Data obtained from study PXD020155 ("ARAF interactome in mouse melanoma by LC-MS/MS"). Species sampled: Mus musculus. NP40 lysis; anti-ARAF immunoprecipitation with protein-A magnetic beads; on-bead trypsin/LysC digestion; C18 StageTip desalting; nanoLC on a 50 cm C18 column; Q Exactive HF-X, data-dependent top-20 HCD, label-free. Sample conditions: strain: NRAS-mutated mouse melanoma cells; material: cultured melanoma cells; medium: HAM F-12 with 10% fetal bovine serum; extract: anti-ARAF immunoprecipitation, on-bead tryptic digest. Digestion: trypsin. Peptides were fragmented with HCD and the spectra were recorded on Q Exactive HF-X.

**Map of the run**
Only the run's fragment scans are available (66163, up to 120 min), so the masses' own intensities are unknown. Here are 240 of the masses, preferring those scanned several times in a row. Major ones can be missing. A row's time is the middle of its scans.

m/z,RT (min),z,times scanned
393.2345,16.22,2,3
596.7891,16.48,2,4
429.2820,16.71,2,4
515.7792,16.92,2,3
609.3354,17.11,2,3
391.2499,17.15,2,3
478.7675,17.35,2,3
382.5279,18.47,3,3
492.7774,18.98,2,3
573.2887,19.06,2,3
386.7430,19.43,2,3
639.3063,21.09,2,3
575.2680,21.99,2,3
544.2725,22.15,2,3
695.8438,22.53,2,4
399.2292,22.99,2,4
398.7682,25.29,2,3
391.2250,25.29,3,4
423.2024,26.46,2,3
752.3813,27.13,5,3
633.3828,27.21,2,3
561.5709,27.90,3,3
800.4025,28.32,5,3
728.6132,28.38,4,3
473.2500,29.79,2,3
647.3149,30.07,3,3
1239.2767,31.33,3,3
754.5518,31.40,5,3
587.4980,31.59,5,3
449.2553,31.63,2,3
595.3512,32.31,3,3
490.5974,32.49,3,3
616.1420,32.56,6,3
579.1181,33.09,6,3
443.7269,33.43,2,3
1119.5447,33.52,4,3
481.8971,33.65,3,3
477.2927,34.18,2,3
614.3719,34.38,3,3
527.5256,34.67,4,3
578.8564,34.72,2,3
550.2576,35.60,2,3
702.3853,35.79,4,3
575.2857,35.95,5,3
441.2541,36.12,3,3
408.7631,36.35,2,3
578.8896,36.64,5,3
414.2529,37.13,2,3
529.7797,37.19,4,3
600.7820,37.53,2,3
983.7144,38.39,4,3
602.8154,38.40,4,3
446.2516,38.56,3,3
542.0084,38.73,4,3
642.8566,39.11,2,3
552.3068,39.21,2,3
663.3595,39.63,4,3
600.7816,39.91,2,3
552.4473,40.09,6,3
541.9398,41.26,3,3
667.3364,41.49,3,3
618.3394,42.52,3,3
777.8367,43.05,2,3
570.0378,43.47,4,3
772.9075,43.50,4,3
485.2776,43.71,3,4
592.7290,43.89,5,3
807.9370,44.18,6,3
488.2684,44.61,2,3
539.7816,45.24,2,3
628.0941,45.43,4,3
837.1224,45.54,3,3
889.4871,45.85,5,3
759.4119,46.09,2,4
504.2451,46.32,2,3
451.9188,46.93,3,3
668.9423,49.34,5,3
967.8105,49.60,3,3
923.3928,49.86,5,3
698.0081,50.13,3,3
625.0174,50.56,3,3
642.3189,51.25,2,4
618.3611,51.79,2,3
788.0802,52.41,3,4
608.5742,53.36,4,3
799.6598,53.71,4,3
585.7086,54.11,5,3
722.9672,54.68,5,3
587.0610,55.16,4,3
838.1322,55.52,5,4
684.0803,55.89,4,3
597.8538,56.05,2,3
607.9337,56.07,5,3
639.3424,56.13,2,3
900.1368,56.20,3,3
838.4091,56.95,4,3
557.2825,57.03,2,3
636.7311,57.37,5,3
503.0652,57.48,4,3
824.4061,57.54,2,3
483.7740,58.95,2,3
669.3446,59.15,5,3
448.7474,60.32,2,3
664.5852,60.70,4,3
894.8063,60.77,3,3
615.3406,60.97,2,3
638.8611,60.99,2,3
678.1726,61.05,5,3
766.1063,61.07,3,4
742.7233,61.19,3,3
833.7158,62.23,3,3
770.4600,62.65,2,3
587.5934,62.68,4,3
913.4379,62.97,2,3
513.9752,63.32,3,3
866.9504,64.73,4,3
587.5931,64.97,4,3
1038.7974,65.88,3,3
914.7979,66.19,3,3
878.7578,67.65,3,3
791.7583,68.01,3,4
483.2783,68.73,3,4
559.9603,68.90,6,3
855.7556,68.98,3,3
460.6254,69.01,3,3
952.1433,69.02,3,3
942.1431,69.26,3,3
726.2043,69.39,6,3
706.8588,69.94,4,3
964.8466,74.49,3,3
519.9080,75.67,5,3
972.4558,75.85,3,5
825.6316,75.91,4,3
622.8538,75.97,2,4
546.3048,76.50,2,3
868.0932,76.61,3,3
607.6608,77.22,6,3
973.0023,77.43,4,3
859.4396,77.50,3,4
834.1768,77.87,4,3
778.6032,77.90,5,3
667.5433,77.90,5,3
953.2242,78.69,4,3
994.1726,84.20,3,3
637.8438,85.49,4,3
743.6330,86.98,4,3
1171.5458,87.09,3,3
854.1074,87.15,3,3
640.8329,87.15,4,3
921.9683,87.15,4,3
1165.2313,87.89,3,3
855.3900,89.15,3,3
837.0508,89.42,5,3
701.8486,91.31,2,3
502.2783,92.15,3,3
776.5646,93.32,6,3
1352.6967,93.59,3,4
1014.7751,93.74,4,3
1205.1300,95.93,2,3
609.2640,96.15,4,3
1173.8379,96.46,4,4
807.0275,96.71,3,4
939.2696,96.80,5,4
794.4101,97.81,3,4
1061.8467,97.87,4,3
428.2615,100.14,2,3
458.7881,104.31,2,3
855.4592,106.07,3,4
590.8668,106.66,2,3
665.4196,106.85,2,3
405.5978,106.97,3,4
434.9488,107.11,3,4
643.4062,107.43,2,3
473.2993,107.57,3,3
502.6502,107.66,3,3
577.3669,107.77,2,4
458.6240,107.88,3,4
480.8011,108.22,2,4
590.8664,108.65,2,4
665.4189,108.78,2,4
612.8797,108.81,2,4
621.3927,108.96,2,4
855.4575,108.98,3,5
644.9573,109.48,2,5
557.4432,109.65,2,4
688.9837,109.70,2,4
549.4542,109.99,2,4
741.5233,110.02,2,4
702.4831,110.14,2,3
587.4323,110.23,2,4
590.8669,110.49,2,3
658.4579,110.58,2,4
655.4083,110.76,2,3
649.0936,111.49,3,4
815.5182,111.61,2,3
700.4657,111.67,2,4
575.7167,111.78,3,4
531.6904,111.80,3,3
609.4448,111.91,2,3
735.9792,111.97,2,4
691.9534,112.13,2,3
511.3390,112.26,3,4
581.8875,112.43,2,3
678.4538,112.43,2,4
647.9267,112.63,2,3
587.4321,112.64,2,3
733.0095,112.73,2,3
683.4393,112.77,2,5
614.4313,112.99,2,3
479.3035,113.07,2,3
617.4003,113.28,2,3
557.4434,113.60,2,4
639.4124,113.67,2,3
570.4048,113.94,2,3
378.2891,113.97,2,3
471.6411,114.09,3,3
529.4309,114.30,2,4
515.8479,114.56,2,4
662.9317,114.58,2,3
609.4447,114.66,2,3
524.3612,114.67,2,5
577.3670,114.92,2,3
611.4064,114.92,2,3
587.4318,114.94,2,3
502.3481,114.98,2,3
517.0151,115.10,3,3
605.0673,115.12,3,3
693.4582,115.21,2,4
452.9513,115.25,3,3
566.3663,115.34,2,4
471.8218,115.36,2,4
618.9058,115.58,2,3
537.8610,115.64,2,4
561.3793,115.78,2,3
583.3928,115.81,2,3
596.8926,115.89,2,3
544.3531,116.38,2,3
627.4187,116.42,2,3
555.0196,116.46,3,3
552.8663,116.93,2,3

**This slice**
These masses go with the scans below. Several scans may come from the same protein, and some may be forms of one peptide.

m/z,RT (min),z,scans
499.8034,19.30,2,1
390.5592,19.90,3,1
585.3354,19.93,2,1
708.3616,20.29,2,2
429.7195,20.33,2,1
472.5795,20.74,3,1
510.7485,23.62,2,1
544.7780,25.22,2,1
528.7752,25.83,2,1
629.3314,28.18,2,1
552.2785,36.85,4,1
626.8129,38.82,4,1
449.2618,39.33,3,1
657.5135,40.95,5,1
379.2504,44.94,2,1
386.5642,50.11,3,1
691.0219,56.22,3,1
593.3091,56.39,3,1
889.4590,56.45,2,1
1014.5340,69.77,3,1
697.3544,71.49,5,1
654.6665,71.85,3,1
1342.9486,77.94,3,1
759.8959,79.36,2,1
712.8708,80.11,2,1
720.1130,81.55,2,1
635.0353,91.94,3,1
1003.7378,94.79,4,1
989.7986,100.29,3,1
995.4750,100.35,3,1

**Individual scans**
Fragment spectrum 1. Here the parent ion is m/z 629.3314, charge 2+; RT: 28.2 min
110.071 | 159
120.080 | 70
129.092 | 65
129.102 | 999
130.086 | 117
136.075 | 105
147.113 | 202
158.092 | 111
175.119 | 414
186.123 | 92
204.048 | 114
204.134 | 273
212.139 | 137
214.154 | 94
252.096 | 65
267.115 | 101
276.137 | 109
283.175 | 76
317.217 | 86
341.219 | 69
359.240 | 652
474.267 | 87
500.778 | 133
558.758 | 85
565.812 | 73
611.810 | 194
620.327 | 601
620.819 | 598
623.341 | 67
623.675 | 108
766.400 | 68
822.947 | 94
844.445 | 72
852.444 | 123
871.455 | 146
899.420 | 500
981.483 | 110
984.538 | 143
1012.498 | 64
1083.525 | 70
Leading candidate: QEREQIDLAR
How sure: firm
Competing matches: none
Explained peaks:
y1-NH3: 158.092
y1: 175.119
y3: 359.240
y4: 474.267
y8++: 500.778
parent-H2O++: 620.327
parent-NH3++: 620.819
y7: 844.445
b7: 899.420
b8: 1012.498
b9: 1083.525

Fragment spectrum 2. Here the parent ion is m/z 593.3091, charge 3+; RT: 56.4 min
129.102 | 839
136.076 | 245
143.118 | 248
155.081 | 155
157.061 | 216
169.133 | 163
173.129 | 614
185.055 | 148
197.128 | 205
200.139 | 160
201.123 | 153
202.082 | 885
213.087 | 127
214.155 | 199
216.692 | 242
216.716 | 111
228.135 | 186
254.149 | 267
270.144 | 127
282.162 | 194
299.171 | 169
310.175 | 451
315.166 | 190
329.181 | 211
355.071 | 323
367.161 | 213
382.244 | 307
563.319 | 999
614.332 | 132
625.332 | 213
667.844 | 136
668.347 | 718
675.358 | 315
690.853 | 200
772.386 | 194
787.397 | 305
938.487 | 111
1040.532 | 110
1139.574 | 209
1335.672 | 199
Leading candidate: SNLNPDAKEFVPGVKY
How sure: good
Competing matches: none
Explained peaks:
Imm-Y: 136.076
b2-NH3: 185.055
b2: 202.082
internal VPG: 254.149
y5++: 282.162
y2: 310.175
b3: 315.166
internal AKE: 329.181
internal PGVK: 382.244
y5: 563.319
y12++: 675.358

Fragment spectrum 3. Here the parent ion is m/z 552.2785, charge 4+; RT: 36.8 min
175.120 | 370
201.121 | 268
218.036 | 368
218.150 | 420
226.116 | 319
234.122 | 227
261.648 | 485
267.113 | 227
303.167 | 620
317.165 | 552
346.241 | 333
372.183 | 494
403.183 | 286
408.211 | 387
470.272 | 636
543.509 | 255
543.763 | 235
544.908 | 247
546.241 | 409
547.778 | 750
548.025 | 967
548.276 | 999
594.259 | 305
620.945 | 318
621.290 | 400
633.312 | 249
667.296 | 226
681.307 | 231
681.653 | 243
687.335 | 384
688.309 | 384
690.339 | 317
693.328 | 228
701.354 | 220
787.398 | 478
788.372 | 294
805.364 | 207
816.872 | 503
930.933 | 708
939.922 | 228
Leading candidate: HRNPQGDWSRPWDLDKAK
How sure: good
Competing matches: none
Explained peaks:
y2-NH3: 201.121
y2: 218.150
internal PQ: 226.116
b5++: 317.165
y3: 346.241
b7++: 403.183
b3: 408.211
parent-H2O++++: 547.778
parent-NH3++++: 548.025
parent-NH3++++ iso1: 548.276
b15+++: 620.945
b5: 633.312
b17+++: 687.335
b6: 690.339
y11++: 701.354
y13++: 787.398
b7: 805.364
b13++: 816.872
b15++: 930.933

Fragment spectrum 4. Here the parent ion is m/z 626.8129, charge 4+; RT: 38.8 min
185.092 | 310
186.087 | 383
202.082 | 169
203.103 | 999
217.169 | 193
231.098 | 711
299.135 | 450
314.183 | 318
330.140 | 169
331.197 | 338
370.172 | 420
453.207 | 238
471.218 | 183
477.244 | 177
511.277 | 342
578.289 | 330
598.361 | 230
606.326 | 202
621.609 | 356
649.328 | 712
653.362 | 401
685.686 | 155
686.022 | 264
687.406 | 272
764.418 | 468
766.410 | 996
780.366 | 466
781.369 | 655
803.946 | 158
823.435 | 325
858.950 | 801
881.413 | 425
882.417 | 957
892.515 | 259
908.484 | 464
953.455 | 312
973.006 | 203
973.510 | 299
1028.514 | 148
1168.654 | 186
Leading candidate: TESNQEVANPEHYIKHPLQNR
How sure: firm
Competing matches: none
Explained peaks:
internal AN: 186.087
internal SN: 202.082
a2: 203.103
b2: 231.098
y5++: 314.183
internal SNQ: 330.140
internal NQEV: 471.218
y12+++: 511.277
y10++: 653.362
y6: 764.418
y12++: 766.410
y13++: 823.435
y14++: 858.950
y7: 892.515
y15++: 908.484
y16++: 973.006
y16++ iso1: 973.510
y17-NH3++: 1028.514
y9: 1168.654

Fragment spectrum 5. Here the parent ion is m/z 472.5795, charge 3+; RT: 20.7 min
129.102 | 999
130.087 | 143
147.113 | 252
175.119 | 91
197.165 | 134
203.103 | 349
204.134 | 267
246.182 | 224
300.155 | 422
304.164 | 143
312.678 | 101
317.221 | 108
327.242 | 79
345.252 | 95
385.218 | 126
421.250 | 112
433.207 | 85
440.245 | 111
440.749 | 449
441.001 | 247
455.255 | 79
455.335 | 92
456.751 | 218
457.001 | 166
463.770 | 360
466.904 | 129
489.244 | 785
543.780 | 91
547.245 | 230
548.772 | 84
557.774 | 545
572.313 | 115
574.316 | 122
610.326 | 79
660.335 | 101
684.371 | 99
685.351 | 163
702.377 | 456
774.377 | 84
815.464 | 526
Leading candidate: RLDKENLNEER
How sure: good
Competing matches: none
Explained peaks:
y1: 175.119
y2: 304.164
b5-H2O++: 312.678
b3: 385.218
y3: 433.207
parent-NH3+++: 466.904
y4: 547.245
y5: 660.335
y6: 774.377

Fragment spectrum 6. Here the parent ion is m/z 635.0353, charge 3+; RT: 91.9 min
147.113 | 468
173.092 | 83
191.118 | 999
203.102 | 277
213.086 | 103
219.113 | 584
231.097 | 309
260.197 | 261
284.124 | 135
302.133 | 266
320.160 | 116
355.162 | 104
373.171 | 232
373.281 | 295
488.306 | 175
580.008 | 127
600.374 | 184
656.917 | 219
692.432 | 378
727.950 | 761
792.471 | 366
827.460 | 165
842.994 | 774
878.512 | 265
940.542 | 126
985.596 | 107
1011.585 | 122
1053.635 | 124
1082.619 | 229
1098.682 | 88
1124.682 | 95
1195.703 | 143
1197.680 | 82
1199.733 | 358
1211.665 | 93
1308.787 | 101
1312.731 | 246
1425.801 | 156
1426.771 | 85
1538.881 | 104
Leading candidate: FATEAAITILRIDDLIK
How sure: firm
Competing matches: none
Explained peaks:
y1: 147.113
internal AT: 173.092
a2: 191.118
internal TE-CO: 203.102
internal TE-H2O: 213.086
b2: 219.113
internal TE: 231.097
y2: 260.197
internal ATE-H2O: 284.124
internal ATE: 302.133
b3: 320.160
internal ATEA: 373.171
y3: 373.281
y4: 488.306
y10++: 600.374
y11++: 656.917
y12++: 692.432
y13++: 727.950
y14++: 792.471
y15++: 842.994
y16++: 878.512
y8: 985.596
y9: 1098.682
y10: 1199.733

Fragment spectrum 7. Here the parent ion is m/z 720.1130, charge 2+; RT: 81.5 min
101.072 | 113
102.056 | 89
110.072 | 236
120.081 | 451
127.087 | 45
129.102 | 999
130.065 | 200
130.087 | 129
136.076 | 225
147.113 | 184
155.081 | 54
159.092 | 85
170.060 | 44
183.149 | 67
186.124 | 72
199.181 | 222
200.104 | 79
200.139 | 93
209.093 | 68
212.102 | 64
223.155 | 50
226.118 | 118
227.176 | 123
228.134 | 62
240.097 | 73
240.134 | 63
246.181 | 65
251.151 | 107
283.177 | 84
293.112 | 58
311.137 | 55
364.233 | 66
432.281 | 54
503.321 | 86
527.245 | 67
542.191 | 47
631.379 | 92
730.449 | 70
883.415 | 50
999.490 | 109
Leading candidate: unidentified

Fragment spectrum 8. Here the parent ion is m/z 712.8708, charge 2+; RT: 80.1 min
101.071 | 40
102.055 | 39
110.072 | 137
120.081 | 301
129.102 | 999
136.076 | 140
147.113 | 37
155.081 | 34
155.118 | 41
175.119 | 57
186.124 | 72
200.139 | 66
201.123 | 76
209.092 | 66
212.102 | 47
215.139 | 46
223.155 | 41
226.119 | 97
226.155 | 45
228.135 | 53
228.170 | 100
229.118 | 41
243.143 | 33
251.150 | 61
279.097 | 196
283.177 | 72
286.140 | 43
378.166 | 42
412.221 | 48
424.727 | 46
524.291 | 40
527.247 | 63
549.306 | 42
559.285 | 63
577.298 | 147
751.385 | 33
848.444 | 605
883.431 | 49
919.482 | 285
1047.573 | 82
Leading candidate: GPKEFDRFLMGK
How sure: tentative
Competing matches: none
Explained peaks:
Imm-E: 102.055
Imm-F: 120.081
y1-H2O: 129.102
y1: 147.113
b2: 155.081
y2-H2O: 186.124
b3: 283.177
b4: 412.221
y7-H2O++: 424.727
b5: 559.285
y7-H2O: 848.444

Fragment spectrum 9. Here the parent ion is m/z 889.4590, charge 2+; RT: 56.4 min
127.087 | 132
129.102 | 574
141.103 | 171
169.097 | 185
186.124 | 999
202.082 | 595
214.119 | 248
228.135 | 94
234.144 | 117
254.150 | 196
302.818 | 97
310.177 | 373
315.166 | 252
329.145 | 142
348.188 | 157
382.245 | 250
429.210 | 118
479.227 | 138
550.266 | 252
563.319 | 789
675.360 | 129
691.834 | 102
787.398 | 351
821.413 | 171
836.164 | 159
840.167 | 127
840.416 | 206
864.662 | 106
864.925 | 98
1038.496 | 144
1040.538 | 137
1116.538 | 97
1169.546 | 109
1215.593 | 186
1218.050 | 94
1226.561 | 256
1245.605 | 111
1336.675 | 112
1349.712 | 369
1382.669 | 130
Same neutral mass as scan 2, in a different charge state and at about the same time. Recurring here: scan 2's b2, b3, y2, y5 and y12++.
Leading candidate: SNLNPDAKEFVPGVKY
How sure: good
Competing matches: none
Explained peaks:
b2: 202.082
internal VPG: 254.150
y2: 310.177
b3: 315.166
internal PGVK: 382.245
b4: 429.210
y5: 563.319
y12++: 675.360
b8: 840.416
b10: 1116.538
b11: 1215.593
y12: 1349.712

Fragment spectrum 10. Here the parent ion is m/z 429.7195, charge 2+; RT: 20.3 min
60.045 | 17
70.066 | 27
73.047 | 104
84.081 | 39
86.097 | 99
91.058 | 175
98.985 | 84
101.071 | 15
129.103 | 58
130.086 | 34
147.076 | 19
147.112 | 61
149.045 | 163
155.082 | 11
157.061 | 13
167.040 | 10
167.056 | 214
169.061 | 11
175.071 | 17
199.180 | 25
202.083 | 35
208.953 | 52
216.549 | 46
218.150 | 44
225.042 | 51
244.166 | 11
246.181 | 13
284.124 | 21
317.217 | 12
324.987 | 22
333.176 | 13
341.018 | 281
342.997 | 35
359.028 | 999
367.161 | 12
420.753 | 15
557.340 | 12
Leading candidate: SNLNPDAK
How sure: good
Competing matches: none
Explained peaks:
a1: 60.045
Imm-P: 70.066
Imm-K-NH3: 84.081
Imm-L/I: 86.097
y1-H2O: 129.103
y1-NH3: 130.086
y1: 147.112
b2: 202.083
y2: 218.150
y3: 333.176

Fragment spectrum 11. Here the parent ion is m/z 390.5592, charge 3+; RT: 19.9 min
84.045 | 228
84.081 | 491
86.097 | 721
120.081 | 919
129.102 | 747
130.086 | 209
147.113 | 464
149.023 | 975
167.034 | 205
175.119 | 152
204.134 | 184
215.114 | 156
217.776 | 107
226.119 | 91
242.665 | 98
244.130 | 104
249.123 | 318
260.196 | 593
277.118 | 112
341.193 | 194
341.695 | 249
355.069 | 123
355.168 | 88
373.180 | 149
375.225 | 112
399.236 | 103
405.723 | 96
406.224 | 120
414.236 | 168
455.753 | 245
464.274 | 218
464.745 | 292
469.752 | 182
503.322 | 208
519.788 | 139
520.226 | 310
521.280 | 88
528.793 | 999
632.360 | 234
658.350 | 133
Leading candidate: IERIPEREK
How sure: firm
Competing matches: none
Explained peaks:
Imm-E-H2O: 84.045
Imm-K-NH3: 84.081
Imm-L/I: 86.097
y1-H2O: 129.102
y1-NH3: 130.086
y1: 147.113
b3: 399.236
y7++: 464.274
y8-H2O++: 519.788
y8++: 528.793
y5: 658.350

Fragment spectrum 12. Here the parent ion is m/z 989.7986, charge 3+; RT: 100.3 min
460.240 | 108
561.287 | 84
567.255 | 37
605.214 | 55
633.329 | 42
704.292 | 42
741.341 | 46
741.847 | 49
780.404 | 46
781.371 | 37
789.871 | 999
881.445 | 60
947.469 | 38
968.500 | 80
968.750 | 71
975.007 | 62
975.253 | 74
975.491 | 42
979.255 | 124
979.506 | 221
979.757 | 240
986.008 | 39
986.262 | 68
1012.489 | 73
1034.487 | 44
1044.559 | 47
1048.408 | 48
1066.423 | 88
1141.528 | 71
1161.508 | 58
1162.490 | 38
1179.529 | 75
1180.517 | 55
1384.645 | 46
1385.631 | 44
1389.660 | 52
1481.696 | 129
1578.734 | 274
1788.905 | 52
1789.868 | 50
Leading candidate: QQSYDVTDELPLPPGWEMTFTATGQR
How sure: good
Competing matches: none
Explained peaks:
internal PPGWE: 567.255
b5-NH3: 605.214
y6: 633.329
b6-NH3: 704.292
y13++: 741.341
y13++ iso1: 741.847
y7: 780.404
y14-NH3++: 781.371
y14++: 789.871
y8: 881.445
y9: 1012.489
b9-H2O: 1048.408
b9: 1066.423
y10: 1141.528
b10-H2O: 1161.508
b10-NH3: 1162.490
b10: 1179.529
y12: 1384.645
b12: 1389.660
y13: 1481.696
y14: 1578.734
y16: 1788.905

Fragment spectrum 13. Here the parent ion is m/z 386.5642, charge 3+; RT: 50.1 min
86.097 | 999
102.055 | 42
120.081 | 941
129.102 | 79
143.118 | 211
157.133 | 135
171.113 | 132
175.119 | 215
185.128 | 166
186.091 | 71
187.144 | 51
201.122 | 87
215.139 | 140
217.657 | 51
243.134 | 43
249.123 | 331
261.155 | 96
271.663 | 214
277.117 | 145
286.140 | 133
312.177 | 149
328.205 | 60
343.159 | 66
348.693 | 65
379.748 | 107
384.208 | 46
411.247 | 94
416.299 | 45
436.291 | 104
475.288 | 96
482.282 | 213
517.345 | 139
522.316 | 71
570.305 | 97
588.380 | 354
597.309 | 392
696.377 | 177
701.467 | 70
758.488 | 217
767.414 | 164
Leading candidate: GGRWLITLNK
How sure: firm
Competing matches: none
Explained peaks:
Imm-L/I: 86.097
y1-H2O: 129.102
y2: 261.155
b7-NH3++: 384.208
y4: 475.288
y8++: 522.316
b5: 570.305
y5: 588.380
y6: 701.467
b7-NH3: 767.414
Probable co-eluting peptide: FELAVDAVHR [z=3] - y1 175.119, b2 277.117, y2 312.177, y3 411.247, y4 482.282, y5 597.309, y6 696.377

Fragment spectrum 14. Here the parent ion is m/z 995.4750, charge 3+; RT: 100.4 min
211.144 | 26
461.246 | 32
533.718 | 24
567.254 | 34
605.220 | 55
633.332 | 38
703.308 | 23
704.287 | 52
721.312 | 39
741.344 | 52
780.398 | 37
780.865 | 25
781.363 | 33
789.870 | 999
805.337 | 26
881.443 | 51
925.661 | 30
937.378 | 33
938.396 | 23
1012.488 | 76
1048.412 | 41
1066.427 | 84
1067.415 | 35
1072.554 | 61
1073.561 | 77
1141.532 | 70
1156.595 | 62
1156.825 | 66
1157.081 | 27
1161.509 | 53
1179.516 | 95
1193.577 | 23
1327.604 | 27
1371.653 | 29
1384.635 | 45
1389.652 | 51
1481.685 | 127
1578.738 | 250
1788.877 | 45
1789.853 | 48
Leading candidate: QQSYDVTDELP[+15.9949]LPPGWEMTFTATGQR selected as M+1
How sure: good
Competing matches: none
Explained peaks:
internal LP: 211.144
y4: 461.246
internal PPGWE: 567.254
b5-NH3: 605.220
y6: 633.332
b6-H2O: 703.308
b6-NH3: 704.287
b6: 721.312
y13++: 741.344
y7: 780.398
y14-H2O++: 780.865
y14-NH3++: 781.363
y14++: 789.870
b7-NH3: 805.337
y8: 881.443
b8: 937.378
y9: 1012.488
b9-H2O: 1048.412
b9: 1066.427
y10: 1141.532
b10-H2O: 1161.509
b10: 1179.516
y11: 1327.604
y12: 1384.635
y13: 1481.685
y14: 1578.738

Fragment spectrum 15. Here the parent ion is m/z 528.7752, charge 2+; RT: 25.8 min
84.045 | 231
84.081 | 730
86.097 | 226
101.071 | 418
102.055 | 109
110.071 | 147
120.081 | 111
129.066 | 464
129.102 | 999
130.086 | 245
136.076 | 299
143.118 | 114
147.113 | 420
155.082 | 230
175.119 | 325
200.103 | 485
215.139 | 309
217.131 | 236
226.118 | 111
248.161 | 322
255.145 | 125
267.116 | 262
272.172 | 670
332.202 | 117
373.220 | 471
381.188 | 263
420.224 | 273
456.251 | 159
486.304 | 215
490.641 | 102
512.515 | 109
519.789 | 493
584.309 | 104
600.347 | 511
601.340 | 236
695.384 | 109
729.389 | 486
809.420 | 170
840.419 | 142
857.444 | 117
Leading candidate: AGAQENLTPR
How sure: firm
Competing matches: none
Explained peaks:
Imm-E-H2O: 84.045
Imm-L/I: 86.097
a2: 101.071
Imm-E: 102.055
b2: 129.066
y1: 175.119
b3: 200.103
internal LT: 215.139
y2-NH3: 255.145
y2: 272.172
y3: 373.220
y7-H2O++: 420.224
y4: 486.304
y5: 600.347
y6: 729.389
y7-NH3: 840.419
y7: 857.444

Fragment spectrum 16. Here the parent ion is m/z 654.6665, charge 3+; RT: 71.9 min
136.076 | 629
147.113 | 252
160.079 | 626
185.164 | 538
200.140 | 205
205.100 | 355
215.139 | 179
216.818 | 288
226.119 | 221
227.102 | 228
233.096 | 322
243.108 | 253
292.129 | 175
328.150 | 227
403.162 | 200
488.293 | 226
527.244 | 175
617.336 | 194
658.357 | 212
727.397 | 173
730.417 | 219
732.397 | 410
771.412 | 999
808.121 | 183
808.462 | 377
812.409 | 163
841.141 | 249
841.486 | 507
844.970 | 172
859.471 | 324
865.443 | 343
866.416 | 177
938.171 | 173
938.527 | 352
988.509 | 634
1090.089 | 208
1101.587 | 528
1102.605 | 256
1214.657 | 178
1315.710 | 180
Leading candidate: MTSTPETLLEEIEAKNR
How sure: firm
Competing matches: none
Explained peaks:
internal AK: 200.140
a2: 205.100
internal TL: 215.139
internal PE: 227.102
b2: 233.096
a3: 292.129
internal TPE: 328.150
b4-H2O: 403.162
y4: 488.293
y5: 617.336
y11++: 658.357
y6: 730.417
y13++: 771.412
y7: 859.471
y15++: 865.443
y8: 988.509
y9: 1101.587
y10: 1214.657
y11: 1315.710

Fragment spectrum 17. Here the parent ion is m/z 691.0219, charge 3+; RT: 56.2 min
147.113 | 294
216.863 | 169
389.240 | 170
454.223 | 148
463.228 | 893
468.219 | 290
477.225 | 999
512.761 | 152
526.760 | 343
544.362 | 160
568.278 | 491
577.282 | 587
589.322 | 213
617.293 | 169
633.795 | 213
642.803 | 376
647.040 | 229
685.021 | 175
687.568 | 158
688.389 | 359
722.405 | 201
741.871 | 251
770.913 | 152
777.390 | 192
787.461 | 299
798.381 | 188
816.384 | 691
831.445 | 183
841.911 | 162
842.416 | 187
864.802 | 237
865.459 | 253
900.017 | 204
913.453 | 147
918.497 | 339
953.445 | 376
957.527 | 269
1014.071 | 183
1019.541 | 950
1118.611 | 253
Leading candidate: NIDRETSHVTMVVAELEK
How sure: firm
Competing matches: none
Explained peaks:
y1: 147.113
y3: 389.240
b8-H2O++: 468.219
b8++: 477.225
b9++: 526.760
b10-H2O++: 568.278
b10++: 577.282
y5: 589.322
b11-H2O++: 633.795
b11++: 642.803
parent-H2O+++: 685.021
y6: 688.389
b13++: 741.871
b14++: 777.390
y7: 787.461
b7: 816.384
b15++: 841.911
b15++ iso1: 842.416
y16-H2O++: 913.453
y8: 918.497
b8: 953.445
y9: 1019.541
y10: 1118.611

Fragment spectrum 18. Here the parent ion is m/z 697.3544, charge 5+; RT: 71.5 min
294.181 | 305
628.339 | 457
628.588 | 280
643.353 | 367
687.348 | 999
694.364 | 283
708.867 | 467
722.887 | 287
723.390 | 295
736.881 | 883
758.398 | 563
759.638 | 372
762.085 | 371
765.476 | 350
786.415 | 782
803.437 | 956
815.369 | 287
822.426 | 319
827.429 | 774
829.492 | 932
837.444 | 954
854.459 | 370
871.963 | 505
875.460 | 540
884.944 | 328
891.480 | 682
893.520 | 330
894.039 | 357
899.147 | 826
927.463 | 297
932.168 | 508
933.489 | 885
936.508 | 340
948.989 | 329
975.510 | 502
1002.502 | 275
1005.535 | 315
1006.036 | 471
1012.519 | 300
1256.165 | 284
Leading candidate: TESNQEVANPEHYIKHPLQNRWALWFFK
How sure: good
Competing matches: none
Explained peaks:
y2: 294.181
y5-NH3: 723.390
y17+++: 762.085
y12++: 803.437
y19+++: 837.444
y13++: 871.963
y20+++: 875.460
y21+++: 899.147
y22+++: 932.168

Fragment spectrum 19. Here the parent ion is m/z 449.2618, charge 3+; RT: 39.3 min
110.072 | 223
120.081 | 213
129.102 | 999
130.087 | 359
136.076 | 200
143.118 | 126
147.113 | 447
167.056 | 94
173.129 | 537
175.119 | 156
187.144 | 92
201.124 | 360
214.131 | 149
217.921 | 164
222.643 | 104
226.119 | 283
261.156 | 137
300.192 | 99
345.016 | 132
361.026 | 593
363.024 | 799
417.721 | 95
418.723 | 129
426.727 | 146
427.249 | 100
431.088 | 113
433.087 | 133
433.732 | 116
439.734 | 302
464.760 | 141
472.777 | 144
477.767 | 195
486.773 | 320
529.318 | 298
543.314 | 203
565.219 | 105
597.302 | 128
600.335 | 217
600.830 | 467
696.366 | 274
Leading candidate: RGGRW[+31.9898]LITLNK
How sure: good
Competing matches: none
Explained peaks:
y1-H2O: 129.102
y1-NH3: 130.087
y1: 147.113
b2: 214.131
y2: 261.156
b4: 427.249
b8-H2O++: 477.767
b8++: 486.773
b9++: 543.314
b10++: 600.335

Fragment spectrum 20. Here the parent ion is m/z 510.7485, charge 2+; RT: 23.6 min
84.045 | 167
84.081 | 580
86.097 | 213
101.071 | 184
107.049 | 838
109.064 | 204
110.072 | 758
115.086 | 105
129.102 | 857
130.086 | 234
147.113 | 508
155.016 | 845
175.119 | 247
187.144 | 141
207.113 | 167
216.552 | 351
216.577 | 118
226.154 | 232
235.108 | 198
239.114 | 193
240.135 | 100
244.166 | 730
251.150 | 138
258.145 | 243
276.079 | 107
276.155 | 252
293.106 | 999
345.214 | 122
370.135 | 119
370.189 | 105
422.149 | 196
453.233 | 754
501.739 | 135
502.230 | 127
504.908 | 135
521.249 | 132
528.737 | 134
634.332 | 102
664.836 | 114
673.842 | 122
Leading candidate: DRDLAMGSR
How sure: firm
Competing matches: none
Explained peaks:
Imm-L/I: 86.097
y1: 175.119
b3-NH3: 370.135
y8++: 453.233
parent-H2O++: 501.739
parent-NH3++: 502.230
y5: 521.249
y6: 634.332

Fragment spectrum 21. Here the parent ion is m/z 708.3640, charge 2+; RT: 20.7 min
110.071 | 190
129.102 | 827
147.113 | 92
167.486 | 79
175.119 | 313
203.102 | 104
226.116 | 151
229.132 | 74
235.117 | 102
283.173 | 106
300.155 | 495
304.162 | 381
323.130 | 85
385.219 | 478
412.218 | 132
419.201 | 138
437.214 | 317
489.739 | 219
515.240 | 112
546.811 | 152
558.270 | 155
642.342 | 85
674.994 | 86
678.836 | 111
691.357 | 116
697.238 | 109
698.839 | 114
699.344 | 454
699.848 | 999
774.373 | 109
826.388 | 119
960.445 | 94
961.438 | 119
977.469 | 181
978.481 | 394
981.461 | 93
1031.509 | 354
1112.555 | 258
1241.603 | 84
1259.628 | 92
Same neutral mass as scan 5, in a different charge state and at about the same time. The peaks in common include that scan's b3, y1, y2 and y6.
Leading candidate: RLDKENLNEER
How sure: good
Competing matches: none
Explained peaks:
y1: 175.119
y2: 304.162
b3: 385.219
parent-NH3++: 699.848
y6: 774.373
y8: 1031.509
b9: 1112.555
b10: 1241.603
y10: 1259.628

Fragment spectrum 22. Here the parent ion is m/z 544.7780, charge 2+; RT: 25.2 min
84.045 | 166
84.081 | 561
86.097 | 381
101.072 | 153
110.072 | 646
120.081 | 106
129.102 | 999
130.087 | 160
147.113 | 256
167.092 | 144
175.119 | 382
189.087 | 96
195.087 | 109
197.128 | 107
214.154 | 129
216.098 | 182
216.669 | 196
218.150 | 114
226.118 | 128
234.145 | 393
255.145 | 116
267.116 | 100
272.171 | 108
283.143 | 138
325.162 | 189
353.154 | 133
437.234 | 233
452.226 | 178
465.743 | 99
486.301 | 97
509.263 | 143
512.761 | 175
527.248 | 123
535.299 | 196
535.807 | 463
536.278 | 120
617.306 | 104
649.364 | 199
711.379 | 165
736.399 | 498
Leading candidate: ASGHSYTLPR
How sure: firm
Competing matches: none
Explained peaks:
Imm-L/I: 86.097
Imm-H: 110.072
y1: 175.119
b3: 216.098
y2-NH3: 255.145
y2: 272.171
a4: 325.162
b4: 353.154
y7++: 437.234
y8++: 465.743
y4: 486.301
y9++: 509.263
y5: 649.364
y6: 736.399

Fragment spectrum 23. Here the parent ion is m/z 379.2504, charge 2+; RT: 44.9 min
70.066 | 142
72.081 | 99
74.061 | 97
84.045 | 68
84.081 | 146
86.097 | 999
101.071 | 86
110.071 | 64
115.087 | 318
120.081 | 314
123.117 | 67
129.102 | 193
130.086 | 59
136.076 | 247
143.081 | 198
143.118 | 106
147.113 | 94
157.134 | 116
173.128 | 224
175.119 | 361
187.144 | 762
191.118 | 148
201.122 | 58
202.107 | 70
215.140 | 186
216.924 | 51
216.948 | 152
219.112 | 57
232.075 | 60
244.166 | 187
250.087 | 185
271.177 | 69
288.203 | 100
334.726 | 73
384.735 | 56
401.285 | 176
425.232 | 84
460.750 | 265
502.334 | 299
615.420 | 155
Leading candidate: AALTIIR
How sure: tentative
Competing matches: AAITILR (tentative)
These differ only by I and L, which have the same mass.
Explained peaks (top candidate):
Imm-T: 74.061
Imm-L/I: 86.097
a2: 115.087
b2: 143.081
y1: 175.119
y2-NH3: 271.177
y2: 288.203
y6-H2O++: 334.726
y3: 401.285
y4: 502.334
y5: 615.420

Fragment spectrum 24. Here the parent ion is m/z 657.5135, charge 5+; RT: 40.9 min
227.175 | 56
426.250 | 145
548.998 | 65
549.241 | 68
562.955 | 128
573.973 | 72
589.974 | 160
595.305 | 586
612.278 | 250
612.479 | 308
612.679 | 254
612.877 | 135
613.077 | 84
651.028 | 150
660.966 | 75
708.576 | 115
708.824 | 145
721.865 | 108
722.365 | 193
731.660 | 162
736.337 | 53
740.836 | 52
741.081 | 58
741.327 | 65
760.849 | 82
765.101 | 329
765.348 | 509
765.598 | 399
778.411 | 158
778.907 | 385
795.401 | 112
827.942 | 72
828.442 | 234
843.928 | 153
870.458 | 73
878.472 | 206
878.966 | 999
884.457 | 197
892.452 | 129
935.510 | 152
Leading candidate: ILPESFFKEPDSGSHSRQSSTDSSGGHPGPR
How sure: tentative
Competing matches: none
Explained peaks:
b2: 227.175
y4: 426.250
y13-H2O++: 612.278
y20+++: 660.966
y22+++: 731.660

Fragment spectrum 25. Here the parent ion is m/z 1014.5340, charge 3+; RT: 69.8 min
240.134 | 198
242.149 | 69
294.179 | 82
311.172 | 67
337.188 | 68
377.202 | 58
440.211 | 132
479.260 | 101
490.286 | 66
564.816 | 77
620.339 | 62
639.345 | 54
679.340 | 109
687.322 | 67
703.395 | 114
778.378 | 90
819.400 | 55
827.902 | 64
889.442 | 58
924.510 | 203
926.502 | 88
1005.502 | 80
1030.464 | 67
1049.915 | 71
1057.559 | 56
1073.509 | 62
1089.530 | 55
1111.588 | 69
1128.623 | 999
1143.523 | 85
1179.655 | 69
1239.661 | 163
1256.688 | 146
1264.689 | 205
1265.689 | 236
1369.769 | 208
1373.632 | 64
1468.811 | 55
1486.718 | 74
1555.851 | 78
Leading candidate: GTGKPGSLSNSSDGQLSVLQPNTINVLTEK
How sure: good
Competing matches: none
Explained peaks:
internal QL: 242.149
y3: 377.202
y4: 490.286
y10++: 564.816
y11-NH3++: 620.339
internal PNTINV: 639.345
b15++: 687.322
y6: 703.395
b17-H2O++: 778.378
b18-H2O++: 827.902
b12: 1073.509
y10-NH3: 1111.588
y10: 1128.623
y11-NH3: 1239.661
y11: 1256.688
y12: 1369.769
b15: 1373.632
y13: 1468.811
b16: 1486.718
y14: 1555.851

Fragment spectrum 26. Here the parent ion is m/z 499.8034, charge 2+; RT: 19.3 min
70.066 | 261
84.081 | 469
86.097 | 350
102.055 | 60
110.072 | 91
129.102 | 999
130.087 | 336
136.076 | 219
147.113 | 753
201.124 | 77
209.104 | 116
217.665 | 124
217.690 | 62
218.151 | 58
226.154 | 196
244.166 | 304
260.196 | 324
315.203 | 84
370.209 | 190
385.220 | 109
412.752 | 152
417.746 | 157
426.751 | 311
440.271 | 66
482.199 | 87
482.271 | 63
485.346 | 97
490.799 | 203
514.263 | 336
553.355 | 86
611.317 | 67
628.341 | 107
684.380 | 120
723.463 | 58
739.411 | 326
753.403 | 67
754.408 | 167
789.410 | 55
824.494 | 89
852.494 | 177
Leading candidate: IRDEPKIK
How sure: good
Competing matches: none
Explained peaks:
Imm-P: 70.066
Imm-K-NH3: 84.081
Imm-L/I: 86.097
Imm-E: 102.055
y1-H2O: 129.102
y1-NH3: 130.087
y1: 147.113
internal PK: 226.154
y2: 260.196
b6++: 370.209
b3: 385.220
b7-H2O++: 417.746
b7++: 426.751
y4: 485.346
parent-H2O++: 490.799
b4: 514.263
b5: 611.317
b6: 739.411
b7: 852.494

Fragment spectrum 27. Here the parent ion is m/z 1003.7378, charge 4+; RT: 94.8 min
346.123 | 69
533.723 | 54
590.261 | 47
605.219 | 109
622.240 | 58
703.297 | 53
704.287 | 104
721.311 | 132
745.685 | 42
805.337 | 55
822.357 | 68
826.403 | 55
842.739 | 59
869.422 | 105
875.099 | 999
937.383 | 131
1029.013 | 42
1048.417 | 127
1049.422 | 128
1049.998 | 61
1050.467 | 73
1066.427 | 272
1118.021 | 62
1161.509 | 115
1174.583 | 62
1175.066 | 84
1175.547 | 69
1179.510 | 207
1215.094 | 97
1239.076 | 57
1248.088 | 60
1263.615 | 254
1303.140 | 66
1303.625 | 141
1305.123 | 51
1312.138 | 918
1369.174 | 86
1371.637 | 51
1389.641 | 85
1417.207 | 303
Against scan 12, the neutral mass is about 1044.55 Da heavier. The peaks in common include that scan's b9, b10 and b12. Moved by the same mass, divided by the ion's charge: that scan's y13++ to 1263.615 (y21++ here), y14++ to 1312.138 (y22++ here).
Leading candidate: QQSYDVTDELPLPPGWEMTFTATGQRYFLNHIEK
How sure: good
Competing matches: none
Explained peaks:
internal TDE: 346.123
b5-NH3: 605.219
b5: 622.240
b6-H2O: 703.297
b6-NH3: 704.287
b6: 721.311
b7-NH3: 805.337
b7: 822.357
y21+++: 842.739
y22+++: 875.099
b8: 937.383
y17++: 1029.013
b9-H2O: 1048.417
b9-H2O iso1: 1049.422
b9: 1066.427
b10-H2O: 1161.509
b10: 1179.510
y20++: 1215.094
y21++: 1263.615
y22-H2O++: 1303.140
y22-NH3++: 1303.625
y22++: 1312.138
b12-H2O: 1371.637
b12: 1389.641
y24++: 1417.207

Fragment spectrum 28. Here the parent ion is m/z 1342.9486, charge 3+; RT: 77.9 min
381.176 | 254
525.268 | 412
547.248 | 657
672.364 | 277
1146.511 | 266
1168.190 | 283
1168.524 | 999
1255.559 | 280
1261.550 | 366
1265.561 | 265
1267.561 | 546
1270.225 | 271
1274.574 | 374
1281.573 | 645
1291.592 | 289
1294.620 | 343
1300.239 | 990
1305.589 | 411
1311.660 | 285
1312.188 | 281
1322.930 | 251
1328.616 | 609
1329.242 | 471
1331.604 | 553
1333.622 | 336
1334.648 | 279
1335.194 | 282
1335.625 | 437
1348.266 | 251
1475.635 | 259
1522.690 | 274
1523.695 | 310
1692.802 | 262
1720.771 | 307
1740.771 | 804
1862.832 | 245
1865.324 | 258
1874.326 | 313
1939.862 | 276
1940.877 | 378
Leading candidate: no confident match

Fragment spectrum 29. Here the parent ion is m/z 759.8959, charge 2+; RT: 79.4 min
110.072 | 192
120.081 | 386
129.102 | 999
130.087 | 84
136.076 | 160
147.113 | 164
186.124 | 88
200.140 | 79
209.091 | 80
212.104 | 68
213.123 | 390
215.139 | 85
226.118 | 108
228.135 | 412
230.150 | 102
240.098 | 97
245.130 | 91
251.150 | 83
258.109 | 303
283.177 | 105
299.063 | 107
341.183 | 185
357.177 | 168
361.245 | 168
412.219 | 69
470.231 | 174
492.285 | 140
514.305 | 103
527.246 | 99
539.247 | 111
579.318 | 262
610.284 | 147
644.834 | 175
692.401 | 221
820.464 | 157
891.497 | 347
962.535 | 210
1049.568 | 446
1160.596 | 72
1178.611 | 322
Leading candidate: [+42.0106]-AVQESAAQLSMTLK
How sure: firm
Competing matches: none
Explained peaks:
y1-H2O: 129.102
y1-NH3: 130.087
y1: 147.113
internal VQ-CO: 200.140
b2: 213.123
internal TL: 215.139
internal VQ: 228.135
internal QE-H2O: 240.098
internal QE: 258.109
b3: 341.183
internal VQE: 357.177
y3: 361.245
y4: 492.285
b5-H2O: 539.247
y5: 579.318
b6-H2O: 610.284
y12-H2O++: 644.834
y6: 692.401
y7: 820.464
y8: 891.497
y9: 962.535
y10: 1049.568
y11-H2O: 1160.596
y11: 1178.611

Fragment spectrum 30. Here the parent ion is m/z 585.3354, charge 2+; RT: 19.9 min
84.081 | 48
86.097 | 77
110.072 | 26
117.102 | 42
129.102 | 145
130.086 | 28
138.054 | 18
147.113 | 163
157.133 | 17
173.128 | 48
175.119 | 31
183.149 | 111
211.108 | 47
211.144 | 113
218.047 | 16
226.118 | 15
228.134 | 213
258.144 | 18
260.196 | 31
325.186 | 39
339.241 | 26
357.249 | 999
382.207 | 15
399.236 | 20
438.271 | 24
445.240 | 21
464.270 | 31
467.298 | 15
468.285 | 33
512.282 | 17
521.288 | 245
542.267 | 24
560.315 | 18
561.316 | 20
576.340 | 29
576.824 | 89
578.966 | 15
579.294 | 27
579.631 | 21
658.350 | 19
The same neutral mass as scan 11, in a different charge state and at about the same time. Recurring here: scan 11's b3, y1, y5 and y7++.
Leading candidate: IERIPEREK
How sure: firm
Competing matches: none
Explained peaks:
Imm-K-NH3: 84.081
Imm-L/I: 86.097
y1-H2O: 129.102
y1-NH3: 130.086
y1: 147.113
y2-H2O: 258.144
b3-NH3: 382.207
b3: 399.236
y7++: 464.270
b8++: 512.282
parent-NH3++: 576.824
y5: 658.350

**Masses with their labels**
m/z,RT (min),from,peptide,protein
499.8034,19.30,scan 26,IRDEPKIK,Upf3b
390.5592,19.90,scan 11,IERIPEREK,Upf3b
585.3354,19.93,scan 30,IERIPEREK,Upf3b
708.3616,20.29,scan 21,RLDKENLNEER,Upf3b
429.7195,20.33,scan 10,SNLNPDAK,Paip2b
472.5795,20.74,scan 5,RLDKENLNEER,Upf3b
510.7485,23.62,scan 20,DRDLAMGSR,Ccdc9b
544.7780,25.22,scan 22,ASGHSYTLPR,Upf3b
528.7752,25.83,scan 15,AGAQENLTPR,Ccdc9b
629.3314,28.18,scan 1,QEREQIDLAR,Ccdc9b
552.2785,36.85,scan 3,HRNPQGDWSRPWDLDKAK,Ccdc9b
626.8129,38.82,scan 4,TESNQEVANPEHYIKHPLQNR,Eif4e
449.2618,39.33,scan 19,RGGRW[+31.9898]LITLNK,Eif4e
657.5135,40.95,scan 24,ILPESFFKEPDSGSHSRQSSTDSSGGHPGPR (uncertain),"Wwtr1, if the peptide is right"
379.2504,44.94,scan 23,AALTIIR (I or L uncertain),Tcp1 (or a close relative)
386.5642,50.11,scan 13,GGRWLITLNK,Eif4e
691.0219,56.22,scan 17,NIDRETSHVTMVVAELEK,Maea
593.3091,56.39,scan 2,SNLNPDAKEFVPGVKY,Paip2b
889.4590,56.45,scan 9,SNLNPDAKEFVPGVKY,Paip2b
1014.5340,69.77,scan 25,GTGKPGSLSNSSDGQLSVLQPNTINVLTEK,Bap1
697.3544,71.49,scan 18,TESNQEVANPEHYIKHPLQNRWALWFFK,Eif4e
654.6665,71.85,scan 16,MTSTPETLLEEIEAKNR,Upf3b
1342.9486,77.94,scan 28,no label,-
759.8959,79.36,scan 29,[+42.0106]-AVQESAAQLSMTLK,Maea
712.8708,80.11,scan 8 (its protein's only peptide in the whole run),GPKEFDRFLMGK (uncertain),"Bahcc1, if the peptide is right (rests on one peptide)"
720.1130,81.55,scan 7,no label,-
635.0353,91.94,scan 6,FATEAAITILRIDDLIK,Tcp1
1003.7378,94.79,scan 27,QQSYDVTDELPLPPGWEMTFTATGQRYFLNHIEK,Wwtr1
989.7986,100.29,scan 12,QQSYDVTDELPLPPGWEMTFTATGQR,Wwtr1
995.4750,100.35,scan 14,QQSYDVTDELP[+15.9949]LPPGWEMTFTATGQR selected as M+1,Wwtr1

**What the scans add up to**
- Scans 1, 3, 15 and 20: 4 peptides of Coiled-coil domain-containing protein 9B (Ccdc9b, A3KGF9). These scans cover residues 253-262, 266-283, 294-302 and 507-516 of its 545 residues.
- Scans 2, 9 and 10: 2 peptides of Polyadenylate-binding protein-interacting protein 2B (Paip2b, Q91W45). These scans cover residues 121-136 of its 136 residues.
- Scans 4, 13, 18 and 19: 4 peptides of Eukaryotic translation initiation factor 4E (Eif4e, P63073). These scans cover residues 22-49 and 109-119 of its 217 residues.
- Scans 5, 11, 16, 21, 22, 26 and 30: 5 peptides of UPF3 regulator of nonsense transcripts homolog B (yeast) (Upf3b, Q3ULL6). These scans cover residues 174-190, 253-269 and 290-310 of its 472 residues.
- Scans 6 and 23: 2 peptides of T-complex protein 1 subunit alpha (Tcp1, P11983). These scans cover residues 516-532 of its 556 residues. 1 of the peptides could also come from a close relative.
- Scans 12, 14 and 27: 2 peptides of WW domain-containing transcription regulator protein 1 (Wwtr1, Q9EPK5). These scans cover residues 115-148 of its 395 residues. Scan 24 may belong here too.
- Scans 17 and 29: 2 peptides of E3 ubiquitin-protein transferase MAEA (Maea, Q4VC33). These scans cover residues 2-15 and 39-56 of its 396 residues.